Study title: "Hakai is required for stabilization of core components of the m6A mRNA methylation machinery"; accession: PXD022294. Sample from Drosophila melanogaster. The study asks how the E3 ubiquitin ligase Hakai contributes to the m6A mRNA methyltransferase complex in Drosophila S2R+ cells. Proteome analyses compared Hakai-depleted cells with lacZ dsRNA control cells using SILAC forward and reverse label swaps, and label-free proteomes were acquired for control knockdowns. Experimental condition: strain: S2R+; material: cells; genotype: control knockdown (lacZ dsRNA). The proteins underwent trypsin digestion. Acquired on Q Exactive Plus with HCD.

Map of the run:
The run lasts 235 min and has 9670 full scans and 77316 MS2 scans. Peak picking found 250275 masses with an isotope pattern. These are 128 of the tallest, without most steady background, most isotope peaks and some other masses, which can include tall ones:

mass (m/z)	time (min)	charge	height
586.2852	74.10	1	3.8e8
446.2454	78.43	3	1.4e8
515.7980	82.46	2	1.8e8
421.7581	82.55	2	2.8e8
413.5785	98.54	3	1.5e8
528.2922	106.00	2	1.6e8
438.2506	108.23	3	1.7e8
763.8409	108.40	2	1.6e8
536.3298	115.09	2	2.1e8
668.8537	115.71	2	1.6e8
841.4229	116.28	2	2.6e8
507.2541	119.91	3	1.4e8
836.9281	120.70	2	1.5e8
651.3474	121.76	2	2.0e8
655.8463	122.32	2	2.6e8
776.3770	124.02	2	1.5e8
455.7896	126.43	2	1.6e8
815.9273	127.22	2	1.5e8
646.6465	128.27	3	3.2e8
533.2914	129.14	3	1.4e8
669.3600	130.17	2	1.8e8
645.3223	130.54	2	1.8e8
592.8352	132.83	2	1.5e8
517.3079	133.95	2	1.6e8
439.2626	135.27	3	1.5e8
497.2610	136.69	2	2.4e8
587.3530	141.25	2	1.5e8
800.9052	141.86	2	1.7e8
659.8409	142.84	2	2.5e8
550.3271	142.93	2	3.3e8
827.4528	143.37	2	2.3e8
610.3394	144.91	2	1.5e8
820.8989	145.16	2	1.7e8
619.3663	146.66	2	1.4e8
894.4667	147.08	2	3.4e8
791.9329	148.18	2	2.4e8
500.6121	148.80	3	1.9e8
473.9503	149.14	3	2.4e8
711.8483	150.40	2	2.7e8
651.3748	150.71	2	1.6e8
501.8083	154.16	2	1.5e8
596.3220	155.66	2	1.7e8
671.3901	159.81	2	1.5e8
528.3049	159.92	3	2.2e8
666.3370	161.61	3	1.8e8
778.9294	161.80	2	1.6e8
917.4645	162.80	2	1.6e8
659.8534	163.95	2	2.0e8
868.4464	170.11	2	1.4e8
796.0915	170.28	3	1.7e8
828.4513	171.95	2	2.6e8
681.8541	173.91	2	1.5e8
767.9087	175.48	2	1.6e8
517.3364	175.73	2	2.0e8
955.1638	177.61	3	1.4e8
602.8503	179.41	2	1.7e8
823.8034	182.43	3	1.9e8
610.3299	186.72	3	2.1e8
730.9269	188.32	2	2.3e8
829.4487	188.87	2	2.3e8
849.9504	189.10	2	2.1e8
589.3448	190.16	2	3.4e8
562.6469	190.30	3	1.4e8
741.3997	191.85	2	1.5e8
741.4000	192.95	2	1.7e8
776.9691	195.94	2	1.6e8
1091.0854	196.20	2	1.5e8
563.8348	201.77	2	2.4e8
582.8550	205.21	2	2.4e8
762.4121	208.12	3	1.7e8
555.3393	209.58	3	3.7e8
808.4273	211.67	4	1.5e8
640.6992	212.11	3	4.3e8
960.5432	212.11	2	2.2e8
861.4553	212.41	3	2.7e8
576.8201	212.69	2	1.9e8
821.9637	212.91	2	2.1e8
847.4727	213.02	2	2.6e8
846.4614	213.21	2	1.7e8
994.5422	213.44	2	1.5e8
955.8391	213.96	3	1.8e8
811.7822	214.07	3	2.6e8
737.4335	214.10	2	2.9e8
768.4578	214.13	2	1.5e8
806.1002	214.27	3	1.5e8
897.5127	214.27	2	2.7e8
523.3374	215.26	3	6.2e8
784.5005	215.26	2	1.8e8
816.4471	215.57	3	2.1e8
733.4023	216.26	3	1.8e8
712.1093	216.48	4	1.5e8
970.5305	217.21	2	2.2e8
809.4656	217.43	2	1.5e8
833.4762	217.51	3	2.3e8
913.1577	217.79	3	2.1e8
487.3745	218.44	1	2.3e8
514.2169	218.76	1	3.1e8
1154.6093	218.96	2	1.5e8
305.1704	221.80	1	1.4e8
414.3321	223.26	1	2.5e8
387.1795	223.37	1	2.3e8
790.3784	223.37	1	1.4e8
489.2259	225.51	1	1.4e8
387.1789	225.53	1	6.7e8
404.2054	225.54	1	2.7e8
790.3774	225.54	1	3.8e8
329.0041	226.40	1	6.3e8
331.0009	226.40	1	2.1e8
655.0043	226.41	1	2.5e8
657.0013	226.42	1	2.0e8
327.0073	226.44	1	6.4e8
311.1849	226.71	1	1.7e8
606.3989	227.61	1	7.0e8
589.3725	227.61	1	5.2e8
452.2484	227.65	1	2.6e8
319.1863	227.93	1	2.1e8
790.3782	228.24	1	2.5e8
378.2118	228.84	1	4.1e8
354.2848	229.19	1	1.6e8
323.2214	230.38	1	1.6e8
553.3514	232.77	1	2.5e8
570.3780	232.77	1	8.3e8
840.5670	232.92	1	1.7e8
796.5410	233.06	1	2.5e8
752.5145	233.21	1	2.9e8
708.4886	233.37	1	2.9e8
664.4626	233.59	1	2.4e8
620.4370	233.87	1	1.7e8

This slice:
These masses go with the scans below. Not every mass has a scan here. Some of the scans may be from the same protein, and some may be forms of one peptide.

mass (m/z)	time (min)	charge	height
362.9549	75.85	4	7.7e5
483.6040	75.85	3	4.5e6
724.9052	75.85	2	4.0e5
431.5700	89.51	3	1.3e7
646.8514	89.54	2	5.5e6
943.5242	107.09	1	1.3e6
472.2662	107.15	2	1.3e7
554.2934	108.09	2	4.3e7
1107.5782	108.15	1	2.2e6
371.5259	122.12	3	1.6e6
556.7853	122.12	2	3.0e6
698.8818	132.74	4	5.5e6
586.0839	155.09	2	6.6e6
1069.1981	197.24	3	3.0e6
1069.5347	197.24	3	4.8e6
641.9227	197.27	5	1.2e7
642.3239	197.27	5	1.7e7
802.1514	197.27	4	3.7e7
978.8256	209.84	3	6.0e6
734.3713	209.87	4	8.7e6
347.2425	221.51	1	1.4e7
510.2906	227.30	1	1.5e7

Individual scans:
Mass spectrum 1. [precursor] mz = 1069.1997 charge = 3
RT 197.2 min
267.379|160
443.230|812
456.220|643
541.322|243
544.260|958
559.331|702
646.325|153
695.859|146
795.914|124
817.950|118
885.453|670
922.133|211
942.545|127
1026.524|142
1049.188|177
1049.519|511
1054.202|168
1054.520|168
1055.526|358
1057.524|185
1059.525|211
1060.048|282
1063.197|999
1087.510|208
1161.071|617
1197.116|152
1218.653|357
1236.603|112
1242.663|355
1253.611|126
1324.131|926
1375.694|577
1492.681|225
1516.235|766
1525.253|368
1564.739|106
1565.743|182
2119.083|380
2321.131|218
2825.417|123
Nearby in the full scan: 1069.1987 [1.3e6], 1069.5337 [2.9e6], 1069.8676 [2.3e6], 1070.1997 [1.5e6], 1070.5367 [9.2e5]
Assigned peaks: 443.230: y7^2+; 456.220: b4; 541.322: y4-H2O; 544.260: y9^2+; 559.331: y4; 646.325: b11^2+; 695.859: b12^2+; 795.914: b14^2+; 885.453: y7; 1026.524: b9; 1060.048: b19^2+; 1063.197: precursor-H2O^3+; 1087.510: y9; 1161.071: b21^2+; 1324.131: b24^2+; 1375.694: y24^2+; 1516.235: b27^2+; 1525.253: y27^2+; 2119.083: b19; 2321.131: b21
Proposed sequence: RPSDTQELVQHVLSLATQDSDNPDLRDR 0.90
From: AP complex subunit beta (AP-1-2beta, Q24253)

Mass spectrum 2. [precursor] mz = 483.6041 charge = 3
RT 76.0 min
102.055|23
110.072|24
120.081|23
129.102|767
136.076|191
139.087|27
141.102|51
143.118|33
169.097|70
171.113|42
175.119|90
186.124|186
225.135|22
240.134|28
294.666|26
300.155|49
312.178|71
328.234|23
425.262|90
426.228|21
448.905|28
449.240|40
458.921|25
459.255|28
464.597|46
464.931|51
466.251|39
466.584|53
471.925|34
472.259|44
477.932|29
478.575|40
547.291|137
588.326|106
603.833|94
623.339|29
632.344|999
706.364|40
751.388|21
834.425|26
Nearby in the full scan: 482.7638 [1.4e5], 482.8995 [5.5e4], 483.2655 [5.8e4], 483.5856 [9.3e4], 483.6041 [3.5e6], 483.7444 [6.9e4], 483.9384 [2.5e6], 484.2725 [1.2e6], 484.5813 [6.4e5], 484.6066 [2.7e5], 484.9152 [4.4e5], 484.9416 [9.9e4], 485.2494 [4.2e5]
Assigned peaks: 102.055: imm(E); 120.081: imm(F); 143.118: internal GL-CO; 169.097: b2-NH3; 171.113: internal GL; 175.119: y1; 186.124: b2; 225.135: b3-H2O; 300.155: internal GLE; 426.228: y7^2+; 464.597: y12^3+; 464.931: y12^3+ isotope; 477.932: precursor-NH3^3+; 547.291: y9^2+; 603.833: y10^2+; 623.339: y11-H2O^2+; 632.344: y11^2+; 706.364: y6-NH3; 834.425: y7-NH3
Proposed sequence: GKGLEIQGTFSRR 0.90
From: AP complex subunit beta (AP-1-2beta, Q24253)

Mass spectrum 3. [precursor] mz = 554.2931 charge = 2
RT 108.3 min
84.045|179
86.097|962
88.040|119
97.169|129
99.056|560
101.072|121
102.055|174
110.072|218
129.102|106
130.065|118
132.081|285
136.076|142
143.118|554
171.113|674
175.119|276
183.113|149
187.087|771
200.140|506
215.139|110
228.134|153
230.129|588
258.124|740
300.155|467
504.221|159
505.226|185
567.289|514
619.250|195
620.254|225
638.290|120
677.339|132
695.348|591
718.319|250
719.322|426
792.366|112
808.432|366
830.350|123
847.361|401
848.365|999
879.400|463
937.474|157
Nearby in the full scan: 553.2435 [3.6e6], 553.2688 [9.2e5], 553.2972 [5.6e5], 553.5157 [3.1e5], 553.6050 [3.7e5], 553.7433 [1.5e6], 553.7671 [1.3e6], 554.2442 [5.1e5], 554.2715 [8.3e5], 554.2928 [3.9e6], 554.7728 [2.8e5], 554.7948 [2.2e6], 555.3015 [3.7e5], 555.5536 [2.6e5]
Assigned peaks: 84.045: imm(E-H2O); 86.097: imm(L/I); 101.072: imm(Q); 102.055: imm(E); 143.118: a2; 171.113: b2; 175.119: y1; 300.155: b3; 567.289: y5; 677.339: y6-H2O; 695.348: y6; 808.432: y7; 937.474: y8
Proposed sequence: GLEIQGTFSR 0.99
From: AP complex subunit beta (AP-1-2beta, Q24253)

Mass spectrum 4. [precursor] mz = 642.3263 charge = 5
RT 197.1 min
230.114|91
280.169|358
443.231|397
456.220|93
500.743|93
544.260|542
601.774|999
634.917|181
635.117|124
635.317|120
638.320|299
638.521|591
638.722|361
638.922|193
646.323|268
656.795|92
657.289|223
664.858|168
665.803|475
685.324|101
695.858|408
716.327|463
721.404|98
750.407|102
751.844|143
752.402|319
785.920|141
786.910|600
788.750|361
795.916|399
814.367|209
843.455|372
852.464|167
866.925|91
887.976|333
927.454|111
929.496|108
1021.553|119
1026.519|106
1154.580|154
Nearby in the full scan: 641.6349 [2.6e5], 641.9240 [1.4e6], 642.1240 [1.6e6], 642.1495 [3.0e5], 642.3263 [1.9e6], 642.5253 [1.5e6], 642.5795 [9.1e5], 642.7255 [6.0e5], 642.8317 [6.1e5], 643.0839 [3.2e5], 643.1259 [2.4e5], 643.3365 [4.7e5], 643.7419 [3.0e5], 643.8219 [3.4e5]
Assigned peaks: 230.114: internal TQ; 280.169: y4^2+; 443.231: y7^2+; 456.220: b4; 500.743: y8^2+; 544.260: y9^2+; 601.774: y10^2+; 638.320: precursor-H2O^5+; 638.521: precursor-NH3^5+; 638.722: precursor-NH3^5+ isotope; 638.922: precursor-NH3^5+ 2nd isotope; 646.323: b11^2+; 656.795: y11-H2O^2+; 657.289: y11-NH3^2+; 665.803: y11^2+; 685.324: b6; 695.858: b12^2+; 716.327: y12^2+; 751.844: y13^2+; 752.402: b13^2+; 786.910: b14-H2O^2+; 795.916: b14^2+; 814.367: b7; 843.455: b15-H2O^2+; 852.464: b15^2+; 887.976: b16^2+; 927.454: b8; 929.496: b17-H2O^2+; 1026.519: b9; 1154.580: b10
Proposed sequence: RPSDTQELVQHVLSLATQDSDNPDLRDR via the M+2 peak 0.99
From: AP complex subunit beta (AP-1-2beta, Q24253)

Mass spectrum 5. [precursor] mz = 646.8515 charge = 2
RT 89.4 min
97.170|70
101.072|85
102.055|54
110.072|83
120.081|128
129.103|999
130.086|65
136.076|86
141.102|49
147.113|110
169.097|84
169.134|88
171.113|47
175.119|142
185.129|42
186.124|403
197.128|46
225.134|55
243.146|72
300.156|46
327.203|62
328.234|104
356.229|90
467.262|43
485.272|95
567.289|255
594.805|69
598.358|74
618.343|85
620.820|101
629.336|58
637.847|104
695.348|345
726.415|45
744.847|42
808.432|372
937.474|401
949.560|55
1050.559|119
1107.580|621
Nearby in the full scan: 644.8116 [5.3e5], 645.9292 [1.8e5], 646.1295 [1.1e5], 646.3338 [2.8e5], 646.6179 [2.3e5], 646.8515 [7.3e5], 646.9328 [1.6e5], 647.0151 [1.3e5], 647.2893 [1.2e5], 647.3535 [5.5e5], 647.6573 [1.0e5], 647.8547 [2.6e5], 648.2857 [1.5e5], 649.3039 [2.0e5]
Against scan 3, this peptide measures about 185.12 Da heavier. Shared peaks include scan 3's y1, y5, y6, y7 and y8. Moved by the same mass: scan 3's b2 to 356.229 (b4 here), b3 to 485.272 (b5 here).
Assigned peaks: 101.072: imm(Q); 102.055: imm(E); 120.081: imm(F); 169.097: b2-NH3; 171.113: internal GL; 175.119: y1; 186.124: b2; 225.134: b3-H2O; 243.146: b3; 300.156: internal GLE; 328.234: a4; 356.229: b4; 467.262: b5-H2O; 485.272: b5; 567.289: y5; 598.358: b6; 618.343: y11^2+; 637.847: precursor-H2O^2+; 695.348: y6; 726.415: b7; 808.432: y7; 937.474: y8; 1050.559: y9; 1107.580: y10
Proposed sequence: GKGLEIQGTFSR 0.99
From: AP complex subunit beta (AP-1-2beta, Q24253)

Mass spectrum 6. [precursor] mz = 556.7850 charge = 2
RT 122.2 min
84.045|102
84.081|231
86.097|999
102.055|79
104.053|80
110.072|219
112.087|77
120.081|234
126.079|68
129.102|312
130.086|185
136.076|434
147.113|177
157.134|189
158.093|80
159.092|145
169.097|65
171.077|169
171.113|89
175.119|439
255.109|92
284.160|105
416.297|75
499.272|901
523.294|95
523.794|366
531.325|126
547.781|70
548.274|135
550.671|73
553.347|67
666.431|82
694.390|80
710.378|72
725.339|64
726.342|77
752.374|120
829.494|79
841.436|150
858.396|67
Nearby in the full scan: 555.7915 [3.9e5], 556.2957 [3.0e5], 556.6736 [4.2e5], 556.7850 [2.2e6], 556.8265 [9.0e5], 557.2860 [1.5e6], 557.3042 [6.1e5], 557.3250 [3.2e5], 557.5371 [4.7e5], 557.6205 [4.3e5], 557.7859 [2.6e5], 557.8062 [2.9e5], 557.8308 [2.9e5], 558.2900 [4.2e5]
Assigned peaks: 86.097: imm(L/I); 112.087: imm(R-NH3); 120.081: imm(F); 136.076: imm(Y); 158.093: y1-NH3; 159.092: imm(W); 175.119: y1; 255.109: b2-NH3; 499.272: y7^2+; 547.781: precursor-H2O^2+; 548.274: precursor-NH3^2+; 752.374: b6; 841.436: y6
Proposed sequence: DRGFIYWR 0.99
From: AP complex subunit beta (AP-1-2beta, Q24253)

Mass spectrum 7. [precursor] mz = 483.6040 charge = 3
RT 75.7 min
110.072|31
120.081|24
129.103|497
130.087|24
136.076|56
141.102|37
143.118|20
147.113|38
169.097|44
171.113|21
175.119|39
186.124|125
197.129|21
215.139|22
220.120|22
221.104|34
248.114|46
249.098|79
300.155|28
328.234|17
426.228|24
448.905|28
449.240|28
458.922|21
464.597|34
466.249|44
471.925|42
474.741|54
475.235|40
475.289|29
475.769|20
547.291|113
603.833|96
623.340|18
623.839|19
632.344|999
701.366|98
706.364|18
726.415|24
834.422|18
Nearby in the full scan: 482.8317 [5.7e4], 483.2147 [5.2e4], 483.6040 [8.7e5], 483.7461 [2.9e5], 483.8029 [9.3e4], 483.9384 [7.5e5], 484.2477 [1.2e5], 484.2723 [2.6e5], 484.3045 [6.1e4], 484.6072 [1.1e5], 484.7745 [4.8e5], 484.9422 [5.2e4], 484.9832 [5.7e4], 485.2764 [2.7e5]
The same precursor as scan 2 and at about the same time. Shared peaks include scan 2's b2, y1, y7^2+, y9^2+, y10^2+, y11^2+ and y12^3+.
Assigned peaks: 120.081: imm(F); 143.118: internal GL-CO; 169.097: b2-NH3; 171.113: internal GL; 175.119: y1; 186.124: b2; 300.155: internal GLE; 426.228: y7^2+; 464.597: y12^3+; 547.291: y9^2+; 603.833: y10^2+; 623.340: y11-H2O^2+; 623.839: y11-H2O^2+ isotope; 632.344: y11^2+; 706.364: y6-NH3; 726.415: b7; 834.422: y7-NH3
Proposed sequence: GKGLEIQGTFSRR 0.99
From: AP complex subunit beta (AP-1-2beta, Q24253)

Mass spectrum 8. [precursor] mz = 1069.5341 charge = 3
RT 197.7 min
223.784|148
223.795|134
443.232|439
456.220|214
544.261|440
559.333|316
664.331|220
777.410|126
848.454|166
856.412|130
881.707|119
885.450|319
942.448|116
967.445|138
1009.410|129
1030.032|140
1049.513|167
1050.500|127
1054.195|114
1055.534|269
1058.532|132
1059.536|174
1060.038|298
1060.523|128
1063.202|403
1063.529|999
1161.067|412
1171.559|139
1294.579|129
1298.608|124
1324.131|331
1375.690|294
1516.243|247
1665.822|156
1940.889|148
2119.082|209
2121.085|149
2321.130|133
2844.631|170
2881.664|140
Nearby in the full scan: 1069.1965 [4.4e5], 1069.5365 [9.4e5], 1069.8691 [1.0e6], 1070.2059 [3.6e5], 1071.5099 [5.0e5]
Assigned peaks: 443.232: y7^2+; 456.220: b4; 544.261: y9^2+; 559.333: y4; 885.450: y7; 1060.038: b19^2+; 1063.202: precursor-H2O^3+; 1063.529: precursor-NH3^3+; 1161.067: b21^2+; 1324.131: b24^2+; 1375.690: y24^2+; 1516.243: b27^2+; 2119.082: b19; 2321.130: b21
Proposed sequence: RPSDTQELVQHVLSLATQDSDNPDLRDR via the M+1 peak 0.60
From: AP complex subunit beta (AP-1-2beta, Q24253), if the peptide is right

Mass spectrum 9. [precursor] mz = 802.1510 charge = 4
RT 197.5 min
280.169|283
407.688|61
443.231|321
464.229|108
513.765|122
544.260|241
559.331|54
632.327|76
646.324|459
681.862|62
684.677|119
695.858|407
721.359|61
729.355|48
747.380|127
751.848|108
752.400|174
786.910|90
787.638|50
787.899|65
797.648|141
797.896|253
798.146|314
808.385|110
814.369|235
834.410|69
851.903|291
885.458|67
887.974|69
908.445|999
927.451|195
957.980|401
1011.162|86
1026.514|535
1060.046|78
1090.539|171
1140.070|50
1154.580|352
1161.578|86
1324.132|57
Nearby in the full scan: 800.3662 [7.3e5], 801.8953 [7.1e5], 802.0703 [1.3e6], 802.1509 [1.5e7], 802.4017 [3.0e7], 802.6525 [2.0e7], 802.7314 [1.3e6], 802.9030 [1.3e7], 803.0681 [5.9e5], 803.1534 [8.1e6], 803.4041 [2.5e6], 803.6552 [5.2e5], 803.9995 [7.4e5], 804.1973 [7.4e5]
Same neutral mass as scan 1, at another charge and at about the same time. The peaks in common include scan 1's b11^2+, b12^2+, b19^2+, b24^2+, y4, y7, y7^2+ and y9^2+.
Assigned peaks: 280.169: y4^2+; 407.688: b7^2+; 443.231: y7^2+; 464.229: b8^2+; 513.765: b9^2+; 544.260: y9^2+; 559.331: y4; 646.324: b11^2+; 684.677: y18^3+; 695.858: b12^2+; 751.848: y13^2+; 752.400: b13^2+; 786.910: b14-H2O^2+; 797.648: precursor-H2O^4+; 797.896: precursor-NH3^4+; 798.146: precursor-NH3^4+ isotope; 808.385: y14^2+; 814.369: b7; 851.903: y15^2+; 885.458: y7; 887.974: b16^2+; 908.445: y16^2+; 927.451: b8; 957.980: y17^2+; 1011.162: b27^3+; 1026.514: b9; 1060.046: b19^2+; 1090.539: y19^2+; 1140.070: y20^2+; 1154.580: b10; 1324.132: b24^2+
Proposed sequence: RPSDTQELVQHVLSLATQDSDNPDLRDR 0.99
From: AP complex subunit beta (AP-1-2beta, Q24253)

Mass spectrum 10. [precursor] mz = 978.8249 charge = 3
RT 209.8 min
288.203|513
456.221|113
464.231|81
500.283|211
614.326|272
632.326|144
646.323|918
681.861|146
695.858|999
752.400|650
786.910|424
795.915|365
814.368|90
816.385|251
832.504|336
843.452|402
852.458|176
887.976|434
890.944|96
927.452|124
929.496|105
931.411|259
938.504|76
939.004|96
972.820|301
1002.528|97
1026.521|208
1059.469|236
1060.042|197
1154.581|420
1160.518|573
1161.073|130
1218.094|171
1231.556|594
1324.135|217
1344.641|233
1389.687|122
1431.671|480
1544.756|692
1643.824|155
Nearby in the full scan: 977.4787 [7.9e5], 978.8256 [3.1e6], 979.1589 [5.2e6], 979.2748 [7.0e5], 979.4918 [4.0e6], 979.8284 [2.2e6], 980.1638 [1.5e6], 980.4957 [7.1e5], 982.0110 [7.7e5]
Compared with scan 9, the neutral mass is about 271.12 Da lighter. The peaks in common include scan 9's b9, b10, b11^2+, b12^2+, b13^2+, b16^2+, b19^2+ and b24^2+. Shifted by that mass: scan 9's y4 to 288.203 (y2 here), y7 to 614.326 (y5 here).
Assigned peaks: 288.203: y2; 456.221: b4; 464.231: b8^2+; 500.283: y4; 614.326: y5; 646.323: b11^2+; 695.858: b12^2+; 752.400: b13^2+; 786.910: b14-H2O^2+; 795.915: b14^2+; 814.368: b7; 816.385: y7; 843.452: b15-H2O^2+; 852.458: b15^2+; 887.976: b16^2+; 890.944: y16^2+; 927.452: b8; 929.496: b17-H2O^2+; 931.411: y8; 938.504: b17^2+; 939.004: b17^2+ isotope; 972.820: precursor-H2O^3+; 1002.528: b18^2+; 1026.521: b9; 1059.469: y9; 1060.042: b19^2+; 1154.581: b10; 1160.518: y10; 1161.073: b21^2+; 1218.094: b22^2+; 1231.556: y11; 1324.135: b24^2+; 1344.641: y12; 1389.687: y25^2+; 1431.671: y13; 1544.756: y14; 1643.824: y15
Proposed sequence: RPSDTQELVQHVLSLATQDSDNPDLR 0.99
From: AP complex subunit beta (AP-1-2beta, Q24253)

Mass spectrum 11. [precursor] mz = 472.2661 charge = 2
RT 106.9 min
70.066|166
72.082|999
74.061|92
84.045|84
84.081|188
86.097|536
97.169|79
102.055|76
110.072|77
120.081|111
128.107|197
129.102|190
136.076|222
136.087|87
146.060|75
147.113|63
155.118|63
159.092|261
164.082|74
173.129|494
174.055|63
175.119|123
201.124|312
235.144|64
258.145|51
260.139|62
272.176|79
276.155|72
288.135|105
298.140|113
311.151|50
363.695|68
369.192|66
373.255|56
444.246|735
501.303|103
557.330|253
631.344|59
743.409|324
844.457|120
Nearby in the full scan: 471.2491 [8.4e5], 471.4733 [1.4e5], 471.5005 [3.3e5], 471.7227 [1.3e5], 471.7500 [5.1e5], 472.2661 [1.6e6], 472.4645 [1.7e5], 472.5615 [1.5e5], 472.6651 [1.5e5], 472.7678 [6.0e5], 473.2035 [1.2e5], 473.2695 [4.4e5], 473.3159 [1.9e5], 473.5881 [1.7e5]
Assigned peaks: 70.066: imm(P); 72.082: imm(V); 74.061: imm(T); 84.045: imm(E-H2O); 84.081: imm(K-NH3); 86.097: imm(L/I); 102.055: imm(E); 129.102: y1-H2O; 147.113: y1; 159.092: imm(W); 173.129: a2; 201.124: b2; 258.145: y2-H2O; 260.139: internal TW-CO; 276.155: y2; 288.135: internal TW; 298.140: internal PAE; 363.695: y6-NH3^2+; 369.192: b3-H2O; 444.246: y4; 557.330: y5; 743.409: y6; 844.457: y7
Proposed sequence: VTWLPAEK 0.99
From: AP complex subunit beta (AP-1-2beta, Q24253)

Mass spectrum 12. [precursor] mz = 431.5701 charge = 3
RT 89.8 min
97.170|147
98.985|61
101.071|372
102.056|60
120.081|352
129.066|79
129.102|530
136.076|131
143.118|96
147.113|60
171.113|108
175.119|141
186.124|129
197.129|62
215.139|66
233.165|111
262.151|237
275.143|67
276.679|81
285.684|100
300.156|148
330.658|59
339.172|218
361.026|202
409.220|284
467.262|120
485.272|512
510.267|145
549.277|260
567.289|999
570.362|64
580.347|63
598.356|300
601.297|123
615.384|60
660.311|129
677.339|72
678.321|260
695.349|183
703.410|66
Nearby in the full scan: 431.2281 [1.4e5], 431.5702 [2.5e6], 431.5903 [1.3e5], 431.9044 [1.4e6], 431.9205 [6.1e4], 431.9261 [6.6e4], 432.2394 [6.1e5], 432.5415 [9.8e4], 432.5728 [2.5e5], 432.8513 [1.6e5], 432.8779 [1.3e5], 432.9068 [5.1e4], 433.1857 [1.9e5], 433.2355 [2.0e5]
The same neutral mass as scan 5, at another charge and at about the same time. The peaks in common include that scan's b2, b5, b6, y1, y5 and y6.
Assigned peaks: 101.071: imm(Q); 102.056: imm(E); 120.081: imm(F); 143.118: internal GL-CO; 171.113: internal GL; 175.119: y1; 186.124: b2; 262.151: y2; 275.143: y5-H2O^2+; 300.156: internal GLE; 339.172: y6-H2O^2+; 409.220: y3; 467.262: b5-H2O; 485.272: b5; 510.267: y4; 549.277: y5-H2O; 567.289: y5; 570.362: a6; 580.347: b6-H2O; 598.356: b6; 677.339: y6-H2O; 678.321: y6-NH3; 695.349: y6
Proposed sequence: GKGLEIQGTFSR 0.99
From: AP complex subunit beta (AP-1-2beta, Q24253)

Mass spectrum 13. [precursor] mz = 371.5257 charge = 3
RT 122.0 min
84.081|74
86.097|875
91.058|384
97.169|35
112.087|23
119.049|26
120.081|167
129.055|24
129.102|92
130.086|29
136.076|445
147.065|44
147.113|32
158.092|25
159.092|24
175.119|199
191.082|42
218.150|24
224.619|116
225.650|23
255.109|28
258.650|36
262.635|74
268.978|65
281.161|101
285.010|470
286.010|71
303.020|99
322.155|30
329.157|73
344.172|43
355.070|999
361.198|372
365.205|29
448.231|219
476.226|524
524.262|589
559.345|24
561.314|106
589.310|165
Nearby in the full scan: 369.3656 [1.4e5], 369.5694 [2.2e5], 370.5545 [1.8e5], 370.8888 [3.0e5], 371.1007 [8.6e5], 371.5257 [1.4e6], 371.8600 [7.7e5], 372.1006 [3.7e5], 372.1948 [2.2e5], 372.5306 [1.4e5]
Assigned peaks: 86.097: imm(L/I); 112.087: imm(R-NH3); 120.081: imm(F); 136.076: imm(Y); 158.092: y1-NH3; 159.092: imm(W); 175.119: y1; 255.109: b2-NH3; 262.635: y3^2+; 329.157: b3; 344.172: y2-NH3; 361.198: y2; 448.231: a4; 476.226: b4; 524.262: y3; 561.314: a5; 589.310: b5
Proposed sequence: DRGFIYWR 0.99
From: AP complex subunit beta (AP-1-2beta, Q24253)

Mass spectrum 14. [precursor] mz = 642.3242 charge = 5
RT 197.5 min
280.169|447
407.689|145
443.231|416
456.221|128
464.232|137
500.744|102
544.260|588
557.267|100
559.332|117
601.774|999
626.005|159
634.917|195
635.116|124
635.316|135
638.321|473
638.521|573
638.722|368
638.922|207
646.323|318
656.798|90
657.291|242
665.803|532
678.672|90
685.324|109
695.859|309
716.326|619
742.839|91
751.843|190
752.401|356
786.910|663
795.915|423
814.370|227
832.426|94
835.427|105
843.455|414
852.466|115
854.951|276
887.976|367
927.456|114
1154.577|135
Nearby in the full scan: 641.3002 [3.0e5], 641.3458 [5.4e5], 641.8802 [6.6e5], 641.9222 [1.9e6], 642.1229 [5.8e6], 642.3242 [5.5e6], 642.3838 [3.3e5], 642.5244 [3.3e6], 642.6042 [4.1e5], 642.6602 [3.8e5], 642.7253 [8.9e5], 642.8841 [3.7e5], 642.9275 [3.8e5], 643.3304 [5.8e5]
Assigned peaks: 280.169: y4^2+; 407.689: b7^2+; 443.231: y7^2+; 456.221: b4; 464.232: b8^2+; 500.744: y8^2+; 544.260: y9^2+; 557.267: b5; 559.332: y4; 601.774: y10^2+; 626.005: b17^3+; 638.321: precursor-H2O^5+; 638.521: precursor-NH3^5+; 638.722: precursor-NH3^5+ isotope; 638.922: precursor-NH3^5+ 2nd isotope; 646.323: b11^2+; 656.798: y11-H2O^2+; 657.291: y11-NH3^2+; 665.803: y11^2+; 685.324: b6; 695.859: b12^2+; 716.326: y12^2+; 742.839: y13-H2O^2+; 751.843: y13^2+; 752.401: b13^2+; 786.910: b14-H2O^2+; 795.915: b14^2+; 814.370: b7; 843.455: b15-H2O^2+; 852.466: b15^2+; 887.976: b16^2+; 927.456: b8; 1154.577: b10
Proposed sequence: RPSDTQELVQHVLSLATQDSDNPDLRDR via the M+2 peak 0.99
From: AP complex subunit beta (AP-1-2beta, Q24253)

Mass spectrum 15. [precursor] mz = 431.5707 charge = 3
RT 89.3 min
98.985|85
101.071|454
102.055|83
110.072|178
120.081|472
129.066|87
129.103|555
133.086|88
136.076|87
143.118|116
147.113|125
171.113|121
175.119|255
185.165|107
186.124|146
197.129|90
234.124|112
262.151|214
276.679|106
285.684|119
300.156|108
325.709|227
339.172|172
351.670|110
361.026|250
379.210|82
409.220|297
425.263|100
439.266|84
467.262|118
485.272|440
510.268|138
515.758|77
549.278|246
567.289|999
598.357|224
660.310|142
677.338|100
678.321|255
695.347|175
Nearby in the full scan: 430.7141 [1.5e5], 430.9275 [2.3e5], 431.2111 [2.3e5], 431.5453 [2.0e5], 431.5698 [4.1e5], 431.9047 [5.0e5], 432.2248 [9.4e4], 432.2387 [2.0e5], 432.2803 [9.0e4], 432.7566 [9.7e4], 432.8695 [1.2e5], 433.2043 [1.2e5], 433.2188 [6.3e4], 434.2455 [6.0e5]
The same precursor as scan 12 and at about the same time. Recurring here: that scan's b5, b6, y1, y2, y3, y4, y5 and y6.
Assigned peaks: 101.071: imm(Q); 102.055: imm(E); 120.081: imm(F); 143.118: internal GL-CO; 171.113: internal GL; 175.119: y1; 186.124: b2; 262.151: y2; 300.156: internal GLE; 339.172: y6-H2O^2+; 409.220: y3; 467.262: b5-H2O; 485.272: b5; 510.268: y4; 549.278: y5-H2O; 567.289: y5; 598.357: b6; 677.338: y6-H2O; 678.321: y6-NH3; 695.347: y6
Proposed sequence: GKGLEIQGTFSR 0.99
From: AP complex subunit beta (AP-1-2beta, Q24253)

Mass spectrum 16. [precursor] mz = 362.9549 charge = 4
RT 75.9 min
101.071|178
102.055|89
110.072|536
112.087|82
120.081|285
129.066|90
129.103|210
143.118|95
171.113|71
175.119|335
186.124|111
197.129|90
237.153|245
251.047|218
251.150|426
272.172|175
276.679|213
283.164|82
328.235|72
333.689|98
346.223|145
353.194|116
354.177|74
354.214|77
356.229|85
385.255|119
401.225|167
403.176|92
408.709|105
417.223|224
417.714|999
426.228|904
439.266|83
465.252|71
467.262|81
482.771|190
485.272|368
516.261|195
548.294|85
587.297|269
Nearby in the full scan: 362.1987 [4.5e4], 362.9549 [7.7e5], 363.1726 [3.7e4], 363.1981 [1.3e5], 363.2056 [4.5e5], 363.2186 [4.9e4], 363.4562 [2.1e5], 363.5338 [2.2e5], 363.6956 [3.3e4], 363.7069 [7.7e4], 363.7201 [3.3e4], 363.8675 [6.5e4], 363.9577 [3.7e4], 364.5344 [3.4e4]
Same neutral mass as scan 2, in a different charge state and at about the same time. Shared peaks include scan 2's b2, y1 and y7^2+.
Assigned peaks: 101.071: imm(Q); 102.055: imm(E); 112.087: imm(R-NH3); 120.081: imm(F); 143.118: internal GL-CO; 171.113: internal GL; 175.119: y1; 186.124: b2; 283.164: y4^2+; 328.235: a4; 333.689: y5^2+; 353.194: y6-H2O^2+; 356.229: b4; 401.225: y3-NH3; 417.223: y7-H2O^2+; 417.714: y7-NH3^2+; 426.228: y7^2+; 467.262: b5-H2O; 482.771: y8^2+; 485.272: b5; 548.294: y4-NH3
Proposed sequence: GKGLEIQGTFSRR 0.99
From: AP complex subunit beta (AP-1-2beta, Q24253)

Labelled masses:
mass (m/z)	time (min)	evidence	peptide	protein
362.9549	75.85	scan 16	GKGLEIQGTFSRR	AP-1-2beta
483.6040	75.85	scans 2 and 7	GKGLEIQGTFSRR	AP-1-2beta
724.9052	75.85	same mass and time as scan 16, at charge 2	GKGLEIQGTFSRR	AP-1-2beta
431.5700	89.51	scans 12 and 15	GKGLEIQGTFSR	AP-1-2beta
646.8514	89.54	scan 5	GKGLEIQGTFSR	AP-1-2beta
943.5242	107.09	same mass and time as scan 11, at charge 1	VTWLPAEK	AP-1-2beta
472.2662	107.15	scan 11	VTWLPAEK	AP-1-2beta
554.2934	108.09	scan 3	GLEIQGTFSR	AP-1-2beta
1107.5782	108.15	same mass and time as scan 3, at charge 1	GLEIQGTFSR	AP-1-2beta
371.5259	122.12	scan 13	DRGFIYWR	AP-1-2beta
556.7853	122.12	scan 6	DRGFIYWR	AP-1-2beta
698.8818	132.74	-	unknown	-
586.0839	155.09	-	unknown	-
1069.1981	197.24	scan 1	RPSDTQELVQHVLSLATQDSDNPDLRDR	AP-1-2beta
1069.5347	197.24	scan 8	RPSDTQELVQHVLSLATQDSDNPDLRDR via the M+1 peak (uncertain)	AP-1-2beta, if the peptide is right
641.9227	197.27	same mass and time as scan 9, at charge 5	RPSDTQELVQHVLSLATQDSDNPDLRDR	AP-1-2beta
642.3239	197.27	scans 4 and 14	RPSDTQELVQHVLSLATQDSDNPDLRDR via the M+2 peak	AP-1-2beta
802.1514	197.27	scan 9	RPSDTQELVQHVLSLATQDSDNPDLRDR	AP-1-2beta
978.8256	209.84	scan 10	RPSDTQELVQHVLSLATQDSDNPDLR	AP-1-2beta
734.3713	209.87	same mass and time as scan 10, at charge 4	RPSDTQELVQHVLSLATQDSDNPDLR	AP-1-2beta
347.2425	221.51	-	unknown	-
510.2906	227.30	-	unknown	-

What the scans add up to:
- Scans 1, 2, 3, 4, 5, 6, 7, 9, 10, 11, 12, 13, 14, 15 and 16: 7 peptides of AP complex subunit beta (AP-1-2beta, Q24253). These scans cover residues 496-529 and 696-716 of its 921 residues. Scan 8 may belong here too.